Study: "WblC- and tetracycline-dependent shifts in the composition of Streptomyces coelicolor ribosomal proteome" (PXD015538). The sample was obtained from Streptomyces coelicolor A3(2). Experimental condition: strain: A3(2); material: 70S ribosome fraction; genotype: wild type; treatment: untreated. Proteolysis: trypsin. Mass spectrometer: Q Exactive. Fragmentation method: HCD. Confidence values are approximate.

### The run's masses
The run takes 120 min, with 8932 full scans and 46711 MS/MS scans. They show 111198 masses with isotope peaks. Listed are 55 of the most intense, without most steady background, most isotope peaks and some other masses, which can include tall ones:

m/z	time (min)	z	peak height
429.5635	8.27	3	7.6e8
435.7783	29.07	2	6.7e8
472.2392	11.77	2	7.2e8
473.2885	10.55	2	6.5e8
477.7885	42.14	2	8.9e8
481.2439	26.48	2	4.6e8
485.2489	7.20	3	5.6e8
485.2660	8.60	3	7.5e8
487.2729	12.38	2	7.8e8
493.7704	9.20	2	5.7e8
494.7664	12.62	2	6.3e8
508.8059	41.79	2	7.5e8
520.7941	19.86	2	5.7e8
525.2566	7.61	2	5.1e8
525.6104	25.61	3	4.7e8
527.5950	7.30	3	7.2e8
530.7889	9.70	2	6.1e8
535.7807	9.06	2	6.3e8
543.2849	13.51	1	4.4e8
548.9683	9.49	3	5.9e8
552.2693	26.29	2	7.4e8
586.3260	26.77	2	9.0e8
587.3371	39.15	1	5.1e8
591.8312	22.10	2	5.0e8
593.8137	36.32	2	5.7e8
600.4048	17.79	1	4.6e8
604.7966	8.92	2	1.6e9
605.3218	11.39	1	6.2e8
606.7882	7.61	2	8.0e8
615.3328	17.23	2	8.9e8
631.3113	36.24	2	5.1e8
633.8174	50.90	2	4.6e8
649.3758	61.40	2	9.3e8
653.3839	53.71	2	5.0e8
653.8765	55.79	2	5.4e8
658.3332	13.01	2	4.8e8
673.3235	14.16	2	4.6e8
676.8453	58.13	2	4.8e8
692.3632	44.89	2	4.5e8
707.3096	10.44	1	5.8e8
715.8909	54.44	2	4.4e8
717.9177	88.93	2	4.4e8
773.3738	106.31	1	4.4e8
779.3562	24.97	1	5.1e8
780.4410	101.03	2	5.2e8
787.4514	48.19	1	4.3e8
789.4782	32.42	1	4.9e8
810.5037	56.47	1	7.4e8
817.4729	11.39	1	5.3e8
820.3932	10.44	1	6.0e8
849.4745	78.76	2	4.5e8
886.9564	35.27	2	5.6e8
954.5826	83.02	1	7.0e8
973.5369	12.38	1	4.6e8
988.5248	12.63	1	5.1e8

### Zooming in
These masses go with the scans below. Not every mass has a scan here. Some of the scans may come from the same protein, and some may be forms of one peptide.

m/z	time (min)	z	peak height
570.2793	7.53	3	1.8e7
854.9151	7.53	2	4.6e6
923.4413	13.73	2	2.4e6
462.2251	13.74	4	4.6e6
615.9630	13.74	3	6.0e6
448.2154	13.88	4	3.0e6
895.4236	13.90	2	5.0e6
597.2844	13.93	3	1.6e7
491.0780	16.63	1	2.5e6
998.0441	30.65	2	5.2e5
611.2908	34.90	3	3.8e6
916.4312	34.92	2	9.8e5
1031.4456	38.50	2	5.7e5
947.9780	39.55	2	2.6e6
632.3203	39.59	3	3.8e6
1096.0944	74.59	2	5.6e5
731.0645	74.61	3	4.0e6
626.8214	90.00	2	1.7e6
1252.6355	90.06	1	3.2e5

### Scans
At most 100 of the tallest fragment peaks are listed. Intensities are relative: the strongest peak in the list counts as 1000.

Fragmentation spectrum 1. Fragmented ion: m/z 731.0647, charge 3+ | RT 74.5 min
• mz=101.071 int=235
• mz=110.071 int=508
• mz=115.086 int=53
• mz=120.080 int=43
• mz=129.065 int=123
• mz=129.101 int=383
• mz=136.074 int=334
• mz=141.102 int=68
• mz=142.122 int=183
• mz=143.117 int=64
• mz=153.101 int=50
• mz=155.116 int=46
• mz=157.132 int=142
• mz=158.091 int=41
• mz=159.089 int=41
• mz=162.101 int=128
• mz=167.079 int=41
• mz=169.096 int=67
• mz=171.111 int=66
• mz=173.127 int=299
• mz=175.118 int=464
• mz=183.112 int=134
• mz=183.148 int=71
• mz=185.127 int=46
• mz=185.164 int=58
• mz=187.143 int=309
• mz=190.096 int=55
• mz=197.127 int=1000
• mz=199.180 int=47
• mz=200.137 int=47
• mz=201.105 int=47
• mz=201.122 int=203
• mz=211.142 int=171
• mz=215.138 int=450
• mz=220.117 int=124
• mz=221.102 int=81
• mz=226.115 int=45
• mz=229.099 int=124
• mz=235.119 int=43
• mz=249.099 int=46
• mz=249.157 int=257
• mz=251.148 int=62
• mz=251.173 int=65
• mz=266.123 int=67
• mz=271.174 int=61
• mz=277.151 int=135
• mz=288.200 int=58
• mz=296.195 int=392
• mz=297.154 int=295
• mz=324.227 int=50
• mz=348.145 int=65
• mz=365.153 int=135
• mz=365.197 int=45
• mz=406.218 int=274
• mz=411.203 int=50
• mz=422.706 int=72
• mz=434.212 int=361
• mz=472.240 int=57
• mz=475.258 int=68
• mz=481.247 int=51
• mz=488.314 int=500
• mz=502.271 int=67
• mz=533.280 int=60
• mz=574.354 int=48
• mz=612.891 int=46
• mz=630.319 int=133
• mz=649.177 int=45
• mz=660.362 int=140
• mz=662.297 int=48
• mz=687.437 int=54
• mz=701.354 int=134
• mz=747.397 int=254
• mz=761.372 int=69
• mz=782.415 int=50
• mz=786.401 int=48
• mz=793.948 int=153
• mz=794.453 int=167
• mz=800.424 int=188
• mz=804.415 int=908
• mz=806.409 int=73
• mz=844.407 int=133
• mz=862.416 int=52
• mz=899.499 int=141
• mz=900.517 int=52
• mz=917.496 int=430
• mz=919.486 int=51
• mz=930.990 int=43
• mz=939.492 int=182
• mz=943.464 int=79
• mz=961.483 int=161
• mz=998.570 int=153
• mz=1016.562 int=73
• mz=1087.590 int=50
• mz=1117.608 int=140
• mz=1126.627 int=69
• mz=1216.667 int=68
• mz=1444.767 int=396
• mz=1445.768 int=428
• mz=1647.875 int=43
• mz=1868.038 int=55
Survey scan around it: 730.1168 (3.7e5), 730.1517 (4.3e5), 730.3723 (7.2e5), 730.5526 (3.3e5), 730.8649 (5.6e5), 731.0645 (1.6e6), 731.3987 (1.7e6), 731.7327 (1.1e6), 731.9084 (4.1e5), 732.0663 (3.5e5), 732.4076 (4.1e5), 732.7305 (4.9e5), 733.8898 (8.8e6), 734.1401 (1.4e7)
Peak identities: b2-H2O at 197.13 | y8 at 804.42 | H immonium at 110.07 | y4 at 488.31 | y1 at 175.12 | b2 at 215.14 | y9 at 917.50 | y14 isotope at 1445.77 | y14 at 1444.77 | b3-H2O at 296.20 | internal PAQH at 434.21 | a2 at 187.14 | internal TV-CO at 173.13 | internal PAQ at 297.15 | y7 at 747.40 | Q immonium at 101.07 | internal TV at 201.12 | y18++ at 939.49 | y11 at 1117.61 | y6 at 660.36 | internal TV-H2O at 183.11 | internal PM at 229.10 | y10 at 1016.56 | y12 at 1216.67 | internal PA-CO at 141.10 | internal QH at 266.12 | internal PA at 169.10 | internal LG at 171.11 | internal LG-CO at 143.12 | y2-NH3 at 271.17 | y2 at 288.20 | y15-H2O++ at 782.42 | y8-H2O at 786.40 | internal PAQHPM at 662.30 | internal PM-CO at 201.11 | y7-H2O++ at 365.20 | internal HP at 235.12 | y1-NH3 at 158.09
Shortlist: {"ITVPAQHPMVTVLGSGDSLLR": 0.99}

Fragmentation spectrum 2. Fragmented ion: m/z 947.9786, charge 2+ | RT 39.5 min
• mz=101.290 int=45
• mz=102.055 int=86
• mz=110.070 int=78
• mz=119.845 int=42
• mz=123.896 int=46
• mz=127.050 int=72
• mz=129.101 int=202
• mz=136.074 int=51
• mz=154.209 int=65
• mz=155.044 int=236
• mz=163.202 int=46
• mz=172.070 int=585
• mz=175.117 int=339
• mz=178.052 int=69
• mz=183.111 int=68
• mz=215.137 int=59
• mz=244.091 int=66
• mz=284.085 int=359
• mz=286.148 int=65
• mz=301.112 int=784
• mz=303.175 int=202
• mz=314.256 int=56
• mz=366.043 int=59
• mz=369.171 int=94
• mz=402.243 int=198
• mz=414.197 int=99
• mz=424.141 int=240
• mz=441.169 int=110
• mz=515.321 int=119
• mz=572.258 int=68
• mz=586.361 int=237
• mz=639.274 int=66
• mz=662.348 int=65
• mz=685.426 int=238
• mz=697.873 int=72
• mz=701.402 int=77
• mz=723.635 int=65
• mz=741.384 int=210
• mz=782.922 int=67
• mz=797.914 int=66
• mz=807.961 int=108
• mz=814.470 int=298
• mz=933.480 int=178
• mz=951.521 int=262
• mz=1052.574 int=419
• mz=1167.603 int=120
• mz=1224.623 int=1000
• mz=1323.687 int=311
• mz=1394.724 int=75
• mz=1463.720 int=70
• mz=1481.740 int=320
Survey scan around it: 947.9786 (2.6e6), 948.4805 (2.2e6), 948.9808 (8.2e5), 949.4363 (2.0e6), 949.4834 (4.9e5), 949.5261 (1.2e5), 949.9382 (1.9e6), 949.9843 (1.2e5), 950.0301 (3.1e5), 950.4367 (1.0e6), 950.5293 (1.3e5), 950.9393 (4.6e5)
Peak identities: y11 at 1224.62 | b3 at 301.11 | b2 at 172.07 | y9 at 1052.57 | b3-NH3 at 284.09 | y1 at 175.12 | y14 at 1481.74 | y12 at 1323.69 | y7 at 814.47 | y8 at 951.52 | y6 at 685.43 | y5 at 586.36 | b2-NH3 at 155.04 | y14++ at 741.38 | y2 at 303.18 | y3 at 402.24 | y10 at 1167.60 | y4 at 515.32 | b4 at 414.20 | E immonium at 102.06 | H immonium at 110.07 | y13 at 1394.72 | y13++ at 697.87 | b6 at 572.26 | internal NE at 244.09 | y15++ at 797.91 | y2-NH3 at 286.15 | y12++ at 662.35
Shortlist: {"GNEISAVGDTHEVALVQR": 0.99}

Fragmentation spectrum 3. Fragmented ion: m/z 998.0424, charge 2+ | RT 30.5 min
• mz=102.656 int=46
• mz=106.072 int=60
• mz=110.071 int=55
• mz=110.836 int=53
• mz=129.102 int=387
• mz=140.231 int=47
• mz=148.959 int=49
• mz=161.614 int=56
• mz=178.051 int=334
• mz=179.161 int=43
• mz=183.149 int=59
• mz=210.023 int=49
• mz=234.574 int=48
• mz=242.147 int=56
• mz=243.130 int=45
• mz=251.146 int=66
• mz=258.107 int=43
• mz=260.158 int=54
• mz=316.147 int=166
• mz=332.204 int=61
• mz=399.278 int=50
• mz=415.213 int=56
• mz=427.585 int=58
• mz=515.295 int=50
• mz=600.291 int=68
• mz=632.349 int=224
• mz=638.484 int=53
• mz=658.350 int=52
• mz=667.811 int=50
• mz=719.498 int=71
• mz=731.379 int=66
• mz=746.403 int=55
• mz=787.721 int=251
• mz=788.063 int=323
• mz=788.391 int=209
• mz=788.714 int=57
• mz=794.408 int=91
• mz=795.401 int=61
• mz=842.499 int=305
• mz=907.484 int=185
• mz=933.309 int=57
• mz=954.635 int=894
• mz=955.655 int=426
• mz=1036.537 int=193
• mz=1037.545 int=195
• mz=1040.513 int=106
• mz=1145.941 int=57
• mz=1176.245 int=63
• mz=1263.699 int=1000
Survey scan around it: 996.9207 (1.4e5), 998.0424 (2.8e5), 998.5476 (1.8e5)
Peak identities: none
Shortlist: unidentified

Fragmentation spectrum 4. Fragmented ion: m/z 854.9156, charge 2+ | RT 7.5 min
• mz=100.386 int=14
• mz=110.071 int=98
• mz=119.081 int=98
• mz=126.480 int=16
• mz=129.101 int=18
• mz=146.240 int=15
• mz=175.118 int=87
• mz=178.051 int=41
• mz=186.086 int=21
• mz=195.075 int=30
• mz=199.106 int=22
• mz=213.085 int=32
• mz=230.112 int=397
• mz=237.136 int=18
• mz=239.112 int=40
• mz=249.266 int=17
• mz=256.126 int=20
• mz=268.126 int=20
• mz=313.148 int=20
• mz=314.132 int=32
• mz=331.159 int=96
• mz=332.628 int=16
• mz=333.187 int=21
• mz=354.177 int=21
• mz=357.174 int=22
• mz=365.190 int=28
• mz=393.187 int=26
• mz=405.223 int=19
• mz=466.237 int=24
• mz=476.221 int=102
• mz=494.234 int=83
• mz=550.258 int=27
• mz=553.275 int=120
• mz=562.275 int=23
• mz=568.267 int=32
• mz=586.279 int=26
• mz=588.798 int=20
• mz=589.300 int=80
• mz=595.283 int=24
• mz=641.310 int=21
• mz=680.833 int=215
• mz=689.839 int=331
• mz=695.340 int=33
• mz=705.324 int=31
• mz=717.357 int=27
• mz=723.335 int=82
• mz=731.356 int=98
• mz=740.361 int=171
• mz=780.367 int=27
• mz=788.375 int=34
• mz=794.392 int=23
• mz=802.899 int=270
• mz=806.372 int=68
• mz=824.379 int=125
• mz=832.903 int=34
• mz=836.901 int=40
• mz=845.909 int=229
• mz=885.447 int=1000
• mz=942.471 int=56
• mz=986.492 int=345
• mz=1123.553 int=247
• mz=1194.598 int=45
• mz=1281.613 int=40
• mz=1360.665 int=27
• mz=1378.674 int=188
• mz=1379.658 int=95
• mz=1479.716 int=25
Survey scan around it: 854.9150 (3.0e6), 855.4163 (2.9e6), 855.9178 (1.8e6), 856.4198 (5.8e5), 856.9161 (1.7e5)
Peak identities: y9 at 885.45 | b2 at 230.11 | y10 at 986.49 | y14++ at 689.84 | y11 at 1123.55 | parent-H2O++ at 845.91 | y14-H2O++ at 680.83 | y14 at 1378.67 | y15++ at 740.36 | b8 at 824.38 | y11-H2O++ at 553.28 | H immonium at 110.07 | y15-H2O++ at 731.36 | b3 at 331.16 | y1 at 175.12 | internal PSAHT at 494.23 | b7 at 723.34 | y6 at 589.30 | b8-H2O at 806.37 | y12 at 1194.60 | internal HT at 239.11 | y13 at 1281.61 | a7 at 695.34 | b2-NH3 at 213.09 | b6-H2O at 568.27 | b3-NH3 at 314.13 | b7-H2O at 705.32 | y14-H2O at 1360.67 | y7 at 717.36 | b6 at 586.28 | internal PSAH at 393.19 | y15 at 1479.72 | y11++ at 562.28 | internal TPSA at 357.17 | internal TP at 199.11 | y3 at 333.19 | y13++ at 641.31 | internal QG at 186.09 | internal PAQG at 354.18 | y12-H2O++ at 588.80 | internal PSA at 256.13 | b3-H2O at 313.15
Shortlist: {"TQTPSAHTPAQGQASAR": 0.99}

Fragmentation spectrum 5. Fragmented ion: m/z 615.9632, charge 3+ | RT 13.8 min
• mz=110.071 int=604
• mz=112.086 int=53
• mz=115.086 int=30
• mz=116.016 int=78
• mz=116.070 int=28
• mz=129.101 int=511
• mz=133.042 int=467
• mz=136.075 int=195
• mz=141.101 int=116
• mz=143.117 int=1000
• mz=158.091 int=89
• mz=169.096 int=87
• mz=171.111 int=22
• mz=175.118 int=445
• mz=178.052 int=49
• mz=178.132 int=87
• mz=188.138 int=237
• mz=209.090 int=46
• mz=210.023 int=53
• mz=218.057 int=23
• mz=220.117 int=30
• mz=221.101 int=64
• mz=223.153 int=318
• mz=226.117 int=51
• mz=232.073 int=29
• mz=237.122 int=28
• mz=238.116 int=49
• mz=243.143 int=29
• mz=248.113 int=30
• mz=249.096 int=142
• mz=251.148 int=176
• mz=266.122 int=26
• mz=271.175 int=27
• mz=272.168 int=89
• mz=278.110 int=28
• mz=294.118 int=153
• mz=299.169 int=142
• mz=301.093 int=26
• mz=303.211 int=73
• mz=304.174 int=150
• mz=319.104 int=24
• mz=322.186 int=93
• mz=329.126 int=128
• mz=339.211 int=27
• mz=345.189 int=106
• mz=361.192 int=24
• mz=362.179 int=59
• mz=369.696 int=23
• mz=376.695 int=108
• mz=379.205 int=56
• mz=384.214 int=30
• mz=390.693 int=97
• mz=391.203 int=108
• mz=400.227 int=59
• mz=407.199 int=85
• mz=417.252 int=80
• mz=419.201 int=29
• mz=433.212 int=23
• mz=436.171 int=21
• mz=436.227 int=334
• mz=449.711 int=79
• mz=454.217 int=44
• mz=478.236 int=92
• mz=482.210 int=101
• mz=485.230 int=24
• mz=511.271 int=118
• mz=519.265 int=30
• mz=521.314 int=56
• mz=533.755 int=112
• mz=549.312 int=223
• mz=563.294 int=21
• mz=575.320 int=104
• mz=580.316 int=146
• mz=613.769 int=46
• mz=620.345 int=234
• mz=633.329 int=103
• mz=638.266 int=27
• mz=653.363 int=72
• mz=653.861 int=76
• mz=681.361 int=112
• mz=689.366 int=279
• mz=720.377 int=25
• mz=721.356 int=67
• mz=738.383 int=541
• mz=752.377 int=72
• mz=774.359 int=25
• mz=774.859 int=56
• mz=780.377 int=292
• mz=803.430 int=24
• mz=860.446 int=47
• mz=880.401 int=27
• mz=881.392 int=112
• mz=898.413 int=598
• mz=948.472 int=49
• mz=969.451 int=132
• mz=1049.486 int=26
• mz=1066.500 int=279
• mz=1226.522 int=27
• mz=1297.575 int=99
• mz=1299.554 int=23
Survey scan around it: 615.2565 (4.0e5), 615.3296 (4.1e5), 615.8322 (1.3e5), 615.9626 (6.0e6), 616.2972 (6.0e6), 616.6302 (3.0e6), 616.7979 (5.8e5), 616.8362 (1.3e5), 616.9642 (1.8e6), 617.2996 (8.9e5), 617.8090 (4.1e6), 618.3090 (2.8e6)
Peak identities: a1 at 143.12 | H immonium at 110.07 | y7 at 898.41 | y6 at 738.38 | C(cam) immonium at 133.04 | y1 at 175.12 | b3 at 436.23 | internal HI-CO at 223.15 | b6 at 780.38 | y9 at 1066.50 | b5 at 620.35 | b4 at 549.31 | Y immonium at 136.08 | internal HI at 251.15 | y4 at 580.32 | b2 at 299.17 | y8 at 969.45 | internal AC(cam)P at 329.13 | internal PA-CO at 141.10 | y7-NH3 at 881.39 | y5 at 681.36 | y9++ at 533.76 | y11 at 1297.58 | b6++ at 390.69 | internal HIA at 322.19 | y1-NH3 at 158.09 | internal PA at 169.10 | y3 at 417.25 | y7++ at 449.71 | y2 at 303.21 | a6 at 752.38 | y6-NH3 at 721.36 | y3-NH3 at 400.23 | a4 at 521.31 | internal QHI at 379.21 | R-NH3 immonium at 112.09 | b8 at 948.47 | y10++ at 613.77 | internal AC(cam) at 232.07 | internal NK at 243.14 | b3-NH3 at 419.20 | internal YN at 278.11 | a2 at 271.18 | y7-H2O at 880.40 | y10 at 1226.52 | internal C(cam)GT-H2O at 301.09 | y9-NH3 at 1049.49 | internal QH at 266.12 | y6-H2O at 720.38 | y13++ at 774.36 | internal C(cam)GT at 319.10 | y8++ at 485.23 | y6++ at 369.70 | internal C(cam)G at 218.06 | b1 at 171.11 | y4-NH3 at 563.29
Shortlist: {"(cam)-LQHIAC(cam)PAC(cam)GTYNKR": 0.85}

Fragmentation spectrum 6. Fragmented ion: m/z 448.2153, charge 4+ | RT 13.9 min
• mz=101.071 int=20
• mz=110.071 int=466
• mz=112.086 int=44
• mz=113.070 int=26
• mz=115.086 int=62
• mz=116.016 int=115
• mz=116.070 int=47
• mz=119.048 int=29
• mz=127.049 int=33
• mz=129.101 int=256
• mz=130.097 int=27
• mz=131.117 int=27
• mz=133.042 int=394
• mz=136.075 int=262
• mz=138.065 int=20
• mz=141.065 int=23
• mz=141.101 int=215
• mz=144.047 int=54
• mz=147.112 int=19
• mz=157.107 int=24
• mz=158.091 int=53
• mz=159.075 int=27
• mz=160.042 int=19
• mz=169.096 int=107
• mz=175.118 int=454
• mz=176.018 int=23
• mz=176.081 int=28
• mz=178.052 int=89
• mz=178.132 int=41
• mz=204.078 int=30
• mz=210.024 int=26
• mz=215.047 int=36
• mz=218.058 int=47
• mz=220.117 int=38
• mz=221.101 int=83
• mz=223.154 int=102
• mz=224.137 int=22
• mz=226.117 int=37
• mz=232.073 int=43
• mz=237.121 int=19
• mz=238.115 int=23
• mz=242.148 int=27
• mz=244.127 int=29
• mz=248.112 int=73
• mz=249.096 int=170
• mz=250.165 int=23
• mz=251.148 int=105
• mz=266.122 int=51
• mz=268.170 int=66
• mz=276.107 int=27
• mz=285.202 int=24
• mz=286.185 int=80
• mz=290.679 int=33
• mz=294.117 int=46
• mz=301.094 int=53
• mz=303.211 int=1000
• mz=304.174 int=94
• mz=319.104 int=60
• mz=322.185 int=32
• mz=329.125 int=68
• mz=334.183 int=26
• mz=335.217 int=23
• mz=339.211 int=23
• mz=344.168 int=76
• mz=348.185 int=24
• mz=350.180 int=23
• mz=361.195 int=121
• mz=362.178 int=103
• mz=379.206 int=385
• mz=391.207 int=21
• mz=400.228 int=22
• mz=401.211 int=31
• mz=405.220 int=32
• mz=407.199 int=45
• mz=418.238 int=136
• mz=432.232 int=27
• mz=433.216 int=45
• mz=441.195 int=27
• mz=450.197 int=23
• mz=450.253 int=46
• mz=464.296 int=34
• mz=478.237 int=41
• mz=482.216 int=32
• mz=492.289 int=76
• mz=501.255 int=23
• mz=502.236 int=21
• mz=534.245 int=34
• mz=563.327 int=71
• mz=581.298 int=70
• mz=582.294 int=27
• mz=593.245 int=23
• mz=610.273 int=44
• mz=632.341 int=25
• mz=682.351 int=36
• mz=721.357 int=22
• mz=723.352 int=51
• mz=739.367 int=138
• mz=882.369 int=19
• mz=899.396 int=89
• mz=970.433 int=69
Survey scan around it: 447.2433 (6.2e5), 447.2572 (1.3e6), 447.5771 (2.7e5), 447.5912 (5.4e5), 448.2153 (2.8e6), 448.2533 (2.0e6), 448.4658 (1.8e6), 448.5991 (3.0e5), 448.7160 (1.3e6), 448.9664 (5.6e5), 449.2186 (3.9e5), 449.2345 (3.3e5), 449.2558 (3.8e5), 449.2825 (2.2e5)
Against scan 5, this peptide measures about 56.04 Da lighter. The peaks in common include scan 5's y1 and y2. Moved by the same mass: that scan's y6 to 682.35 (y5 here).
Peak identities: y2 at 303.21 | H immonium at 110.07 | y1 at 175.12 | C(cam) immonium at 133.04 | b3 at 379.21 | Y immonium at 136.08 | internal PA-CO at 141.10 | y6 at 739.37 | y3 at 418.24 | b3-H2O at 361.20 | internal PA at 169.10 | internal HI at 251.15 | b6++ at 362.18 | internal HI-CO at 223.15 | y7 at 899.40 | y2-NH3 at 286.19 | b4 at 492.29 | b5 at 563.33 | y4 at 581.30 | y8 at 970.43 | internal AC(cam)P at 329.13 | internal C(cam)GT at 319.10 | y1-NH3 at 158.09 | internal C(cam)GT-H2O at 301.09 | b6 at 723.35 | internal QH at 266.12 | internal C(cam)G at 218.06 | R-NH3 immonium at 112.09 | internal AC(cam) at 232.07 | y5 at 682.35 | y9++ at 534.25 | a4 at 464.30 | internal HIAC(cam) at 482.22 | internal HIA at 322.19 | y3-NH3 at 401.21 | internal AC(cam)-CO at 204.08 | internal N(deam)K at 244.13 | internal GT at 159.08 | b2 at 242.15 | y7-H2O++ at 441.20 | y2-H2O at 285.20 | y1-H2O at 157.11 | y7++ at 450.20 | internal GT-H2O at 141.07 | y6-H2O at 721.36 | b2-H2O at 224.14 | y3-H2O at 400.23 | Q immonium at 101.07 | y7-NH3 at 882.37
Shortlist: {"LQHIAC(cam)PAC(cam)GTYN(deam)KR": 0.99}

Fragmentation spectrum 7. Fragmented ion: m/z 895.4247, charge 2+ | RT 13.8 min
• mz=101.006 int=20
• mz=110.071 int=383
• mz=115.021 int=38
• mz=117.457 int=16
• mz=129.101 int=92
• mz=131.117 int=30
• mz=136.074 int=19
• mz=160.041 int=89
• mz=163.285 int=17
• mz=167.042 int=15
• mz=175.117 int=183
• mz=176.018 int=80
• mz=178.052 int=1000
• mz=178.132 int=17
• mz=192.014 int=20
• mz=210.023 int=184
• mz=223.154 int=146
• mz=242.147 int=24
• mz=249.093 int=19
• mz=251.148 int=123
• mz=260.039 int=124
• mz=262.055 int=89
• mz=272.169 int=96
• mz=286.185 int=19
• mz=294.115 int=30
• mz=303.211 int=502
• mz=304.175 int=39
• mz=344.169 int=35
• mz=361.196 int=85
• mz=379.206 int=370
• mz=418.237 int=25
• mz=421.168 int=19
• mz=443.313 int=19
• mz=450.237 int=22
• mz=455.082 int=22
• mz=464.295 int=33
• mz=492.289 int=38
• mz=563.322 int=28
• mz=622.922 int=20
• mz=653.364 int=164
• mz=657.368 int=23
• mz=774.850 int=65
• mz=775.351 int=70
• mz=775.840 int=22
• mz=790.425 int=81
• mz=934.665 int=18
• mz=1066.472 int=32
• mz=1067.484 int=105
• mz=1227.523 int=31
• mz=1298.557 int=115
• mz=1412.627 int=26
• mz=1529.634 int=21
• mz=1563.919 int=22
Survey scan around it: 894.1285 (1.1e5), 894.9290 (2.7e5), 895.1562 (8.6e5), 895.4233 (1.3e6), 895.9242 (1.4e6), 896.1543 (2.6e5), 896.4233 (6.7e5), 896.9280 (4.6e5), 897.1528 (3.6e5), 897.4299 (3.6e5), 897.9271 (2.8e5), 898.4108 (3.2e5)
Same neutral mass as scan 6, at another charge and at about the same time. Shared peaks include that scan's b2, b3, b4, b5, y1, y2 and y3.
Peak identities: y2 at 303.21 | H immonium at 110.07 | b3 at 379.21 | y1 at 175.12 | internal HI-CO at 223.15 | internal HI at 251.15 | y11 at 1298.56 | y9 at 1067.48 | b3-H2O at 361.20 | y13++ isotope at 775.35 | y13++ at 774.85 | b4 at 492.29 | a4 at 464.30 | y10 at 1227.52 | b5 at 563.32 | y3 at 418.24 | b2 at 242.15 | Y immonium at 136.07 | y2-NH3 at 286.19
Shortlist: {"LQHIAC(cam)PAC(cam)GTYN(deam)KR": 0.99}

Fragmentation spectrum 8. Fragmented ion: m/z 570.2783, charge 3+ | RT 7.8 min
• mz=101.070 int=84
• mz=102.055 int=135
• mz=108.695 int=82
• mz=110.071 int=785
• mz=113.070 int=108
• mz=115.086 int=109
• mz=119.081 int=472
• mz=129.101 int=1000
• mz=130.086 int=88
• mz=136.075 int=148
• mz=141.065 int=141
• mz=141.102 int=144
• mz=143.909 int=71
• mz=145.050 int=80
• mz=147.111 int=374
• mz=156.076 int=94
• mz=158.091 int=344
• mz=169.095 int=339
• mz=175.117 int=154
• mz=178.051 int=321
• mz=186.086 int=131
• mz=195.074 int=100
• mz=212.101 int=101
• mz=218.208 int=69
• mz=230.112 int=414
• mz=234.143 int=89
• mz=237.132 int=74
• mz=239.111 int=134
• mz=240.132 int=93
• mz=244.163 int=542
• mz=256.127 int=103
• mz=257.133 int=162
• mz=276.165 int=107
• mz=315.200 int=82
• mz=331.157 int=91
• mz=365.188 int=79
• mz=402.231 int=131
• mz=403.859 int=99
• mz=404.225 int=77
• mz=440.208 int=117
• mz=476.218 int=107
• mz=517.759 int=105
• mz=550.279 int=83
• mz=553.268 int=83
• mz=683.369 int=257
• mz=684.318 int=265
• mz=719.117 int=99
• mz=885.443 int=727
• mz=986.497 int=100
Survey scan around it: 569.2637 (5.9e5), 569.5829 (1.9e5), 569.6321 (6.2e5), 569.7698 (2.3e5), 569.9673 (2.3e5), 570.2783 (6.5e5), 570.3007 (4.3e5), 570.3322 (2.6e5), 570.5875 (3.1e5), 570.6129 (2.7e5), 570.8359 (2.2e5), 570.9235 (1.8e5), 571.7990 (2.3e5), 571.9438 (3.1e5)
The same neutral mass as scan 4, in a different charge state and at about the same time. The peaks in common include that scan's b2, b3, y1, y9 and y10.
Peak identities: H immonium at 110.07 | y9 at 885.44 | b2 at 230.11 | y1-NH3 at 158.09 | y1 at 175.12 | internal PSA at 256.13 | b2-H2O at 212.10 | y10 at 986.50 | b3 at 331.16 | Q immonium at 101.07 | y11-H2O++ at 553.27 | y4 at 404.23
Shortlist: {"TQTPSAHTPAQGQASAR": 0.90}

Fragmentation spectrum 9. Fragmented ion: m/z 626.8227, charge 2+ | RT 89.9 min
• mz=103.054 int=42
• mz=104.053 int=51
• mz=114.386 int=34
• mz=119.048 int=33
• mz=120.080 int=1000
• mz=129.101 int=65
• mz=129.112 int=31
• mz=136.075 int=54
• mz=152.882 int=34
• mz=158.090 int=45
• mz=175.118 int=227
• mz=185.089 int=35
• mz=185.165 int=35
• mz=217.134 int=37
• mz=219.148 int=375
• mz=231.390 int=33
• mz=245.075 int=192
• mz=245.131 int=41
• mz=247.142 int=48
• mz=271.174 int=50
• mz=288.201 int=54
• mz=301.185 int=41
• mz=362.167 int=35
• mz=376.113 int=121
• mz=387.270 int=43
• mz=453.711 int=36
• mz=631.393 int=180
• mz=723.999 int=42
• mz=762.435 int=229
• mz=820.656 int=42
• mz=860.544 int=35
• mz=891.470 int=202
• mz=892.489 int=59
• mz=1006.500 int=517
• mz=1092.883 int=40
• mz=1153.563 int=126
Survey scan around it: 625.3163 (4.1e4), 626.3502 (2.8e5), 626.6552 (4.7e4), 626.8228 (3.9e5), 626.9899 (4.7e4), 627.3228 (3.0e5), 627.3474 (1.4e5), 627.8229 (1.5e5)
Peak identities: F immonium at 120.08 | y8 at 1006.50 | a2 at 219.15 | y6 at 762.44 | y1 at 175.12 | y7 at 891.47 | internal DE at 245.08 | y5 at 631.39 | y9 at 1153.56 | internal DEM at 376.11 | y2 at 288.20 | M immonium at 104.05 | y2-NH3 at 271.17 | b2 at 247.14 | y1-NH3 at 158.09 | y3 at 387.27 | internal ML at 245.13 | internal ML-CO at 217.13 | b3 at 362.17 | R immonium at 129.11
Shortlist: {"VFDEMMLVLR": 0.99}

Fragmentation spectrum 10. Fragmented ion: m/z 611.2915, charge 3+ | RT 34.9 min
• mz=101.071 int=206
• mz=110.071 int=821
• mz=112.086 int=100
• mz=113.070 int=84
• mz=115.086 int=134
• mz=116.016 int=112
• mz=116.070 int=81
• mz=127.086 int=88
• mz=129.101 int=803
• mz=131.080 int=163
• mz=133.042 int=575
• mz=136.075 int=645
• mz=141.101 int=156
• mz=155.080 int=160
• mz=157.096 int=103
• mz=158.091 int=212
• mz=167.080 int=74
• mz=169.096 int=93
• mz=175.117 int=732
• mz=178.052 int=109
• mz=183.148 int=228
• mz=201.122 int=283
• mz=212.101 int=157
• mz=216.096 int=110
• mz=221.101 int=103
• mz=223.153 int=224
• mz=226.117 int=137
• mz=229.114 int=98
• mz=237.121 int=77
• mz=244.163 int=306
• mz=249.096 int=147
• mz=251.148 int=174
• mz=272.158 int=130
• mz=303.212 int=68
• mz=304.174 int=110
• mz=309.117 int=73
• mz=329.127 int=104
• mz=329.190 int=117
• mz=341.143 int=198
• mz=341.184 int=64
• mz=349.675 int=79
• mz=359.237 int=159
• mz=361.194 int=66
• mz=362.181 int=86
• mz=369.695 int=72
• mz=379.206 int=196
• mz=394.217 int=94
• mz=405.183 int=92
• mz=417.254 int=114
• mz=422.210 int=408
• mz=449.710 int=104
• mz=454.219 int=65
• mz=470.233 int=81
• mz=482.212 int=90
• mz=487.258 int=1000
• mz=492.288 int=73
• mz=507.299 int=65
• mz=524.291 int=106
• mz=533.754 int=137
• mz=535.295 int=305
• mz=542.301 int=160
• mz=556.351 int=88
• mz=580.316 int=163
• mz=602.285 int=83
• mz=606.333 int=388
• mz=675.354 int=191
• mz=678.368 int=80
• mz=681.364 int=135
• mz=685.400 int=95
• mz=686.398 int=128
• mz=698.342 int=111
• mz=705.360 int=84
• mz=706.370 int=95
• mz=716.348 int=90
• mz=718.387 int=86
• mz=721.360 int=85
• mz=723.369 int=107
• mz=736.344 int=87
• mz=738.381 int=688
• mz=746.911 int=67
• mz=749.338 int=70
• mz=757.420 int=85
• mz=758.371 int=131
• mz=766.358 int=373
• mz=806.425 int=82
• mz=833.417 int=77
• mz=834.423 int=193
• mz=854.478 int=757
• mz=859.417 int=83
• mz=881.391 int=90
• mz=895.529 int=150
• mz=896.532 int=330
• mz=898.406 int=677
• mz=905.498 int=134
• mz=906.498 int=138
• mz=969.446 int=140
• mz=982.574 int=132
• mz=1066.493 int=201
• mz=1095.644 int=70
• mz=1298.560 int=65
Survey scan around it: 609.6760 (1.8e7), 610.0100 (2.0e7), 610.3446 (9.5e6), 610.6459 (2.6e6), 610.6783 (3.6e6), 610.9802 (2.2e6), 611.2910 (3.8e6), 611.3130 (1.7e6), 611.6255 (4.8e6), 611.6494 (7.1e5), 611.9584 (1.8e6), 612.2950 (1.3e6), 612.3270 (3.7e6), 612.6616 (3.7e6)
Compared with scan 5, this peptide measures about 14.02 Da lighter. The peaks in common include that scan's y5, y6, y6++, y7, y7++, y8, y9 and y9++. Moved by the same mass: that scan's b1 to 157.10, b3 to 422.21, b4 to 535.30, b5 to 606.33, b6 to 766.36.
Peak identities: H immonium at 110.07 | a1 at 129.10 | y1 at 175.12 | y6 at 738.38 | y7 at 898.41 | Y immonium at 136.08 | C(cam) immonium at 133.04 | b3 at 422.21 | b5 at 606.33 | b6 at 766.36 | b4 at 535.30 | internal HI-CO at 223.15 | y1-NH3 at 158.09 | Q immonium at 101.07 | y9 at 1066.49 | internal QHI at 379.21 | internal HI at 251.15 | y4 at 580.32 | internal PA-CO at 141.10 | y8 at 969.45 | y9++ at 533.75 | y5 at 681.36 | y3 at 417.25 | y7++ at 449.71 | internal AC(cam)P at 329.13 | b1 at 157.10 | R-NH3 immonium at 112.09 | a3 at 394.22 | internal PA at 169.10 | b3-NH3 at 405.18 | y7-NH3 at 881.39 | internal HIAC(cam) at 482.21 | y6-NH3 at 721.36 | y6++ at 369.70 | b6-NH3 at 749.34 | y2 at 303.21 | a4 at 507.30 | y5++ at 341.18
Shortlist: {"(carb)-LQHIAC(cam)PAC(cam)GTYNKR": 0.85}

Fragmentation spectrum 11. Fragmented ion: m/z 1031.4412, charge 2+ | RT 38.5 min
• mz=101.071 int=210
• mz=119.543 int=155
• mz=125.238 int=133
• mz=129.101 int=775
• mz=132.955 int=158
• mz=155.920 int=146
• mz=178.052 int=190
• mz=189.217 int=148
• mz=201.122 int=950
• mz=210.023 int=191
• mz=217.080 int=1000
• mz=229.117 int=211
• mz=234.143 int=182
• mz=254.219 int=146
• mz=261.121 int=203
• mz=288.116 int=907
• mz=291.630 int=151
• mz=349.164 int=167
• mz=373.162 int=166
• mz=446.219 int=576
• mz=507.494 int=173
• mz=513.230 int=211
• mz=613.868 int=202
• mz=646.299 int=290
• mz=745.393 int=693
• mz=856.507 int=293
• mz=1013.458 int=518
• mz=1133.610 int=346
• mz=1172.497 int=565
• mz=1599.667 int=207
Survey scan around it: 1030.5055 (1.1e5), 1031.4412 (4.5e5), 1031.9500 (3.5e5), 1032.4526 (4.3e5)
Peak identities: b2 at 217.08 | b3 at 288.12 | y1-H2O at 129.10 | y4 at 446.22 | y11 at 1172.50 | y6 at 646.30 | b6-H2O at 513.23 | Q immonium at 101.07 | y2 at 234.14
Shortlist: {"TDAVGSIDMPDAQDEAPDSK": 0.90}

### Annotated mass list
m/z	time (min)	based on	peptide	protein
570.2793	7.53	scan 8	TQTPSAHTPAQGQASAR	PhoH-like protein (Q9L2L5)
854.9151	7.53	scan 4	TQTPSAHTPAQGQASAR	PhoH-like protein (Q9L2L5)
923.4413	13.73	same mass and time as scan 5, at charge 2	(cam)-LQHIAC(cam)PAC(cam)GTYNKR	rpmF1
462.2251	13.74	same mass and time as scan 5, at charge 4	(cam)-LQHIAC(cam)PAC(cam)GTYNKR	rpmF1
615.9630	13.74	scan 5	(cam)-LQHIAC(cam)PAC(cam)GTYNKR	rpmF1
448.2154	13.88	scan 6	LQHIAC(cam)PAC(cam)GTYN(deam)KR	rpmF1
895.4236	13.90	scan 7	LQHIAC(cam)PAC(cam)GTYN(deam)KR	rpmF1
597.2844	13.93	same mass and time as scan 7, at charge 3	LQHIAC(cam)PAC(cam)GTYN(deam)KR	rpmF1
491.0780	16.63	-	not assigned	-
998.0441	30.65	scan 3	not assigned	-
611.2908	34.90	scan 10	(carb)-LQHIAC(cam)PAC(cam)GTYNKR	rpmF1
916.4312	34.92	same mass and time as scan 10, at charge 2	(carb)-LQHIAC(cam)PAC(cam)GTYNKR	rpmF1
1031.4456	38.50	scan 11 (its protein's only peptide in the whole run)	TDAVGSIDMPDAQDEAPDSK	secE (rests on one peptide)
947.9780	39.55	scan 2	GNEISAVGDTHEVALVQR	PhoH-like protein (Q9L2L5)
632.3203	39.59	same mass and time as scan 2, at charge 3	GNEISAVGDTHEVALVQR	PhoH-like protein (Q9L2L5)
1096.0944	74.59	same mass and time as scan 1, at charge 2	ITVPAQHPMVTVLGSGDSLLR	PhoH-like protein (Q9L2L5)
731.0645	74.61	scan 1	ITVPAQHPMVTVLGSGDSLLR	PhoH-like protein (Q9L2L5)
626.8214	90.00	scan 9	VFDEMMLVLR	PhoH-like protein (Q9L2L5)
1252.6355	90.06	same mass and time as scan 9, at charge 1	VFDEMMLVLR	PhoH-like protein (Q9L2L5)

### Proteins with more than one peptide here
- Scans 1, 2, 4, 8 and 9: 4 peptides of PhoH-like protein (SCO2532, Q9L2L5). These scans cover residues 2-39 and 54-81 of its 359 residues.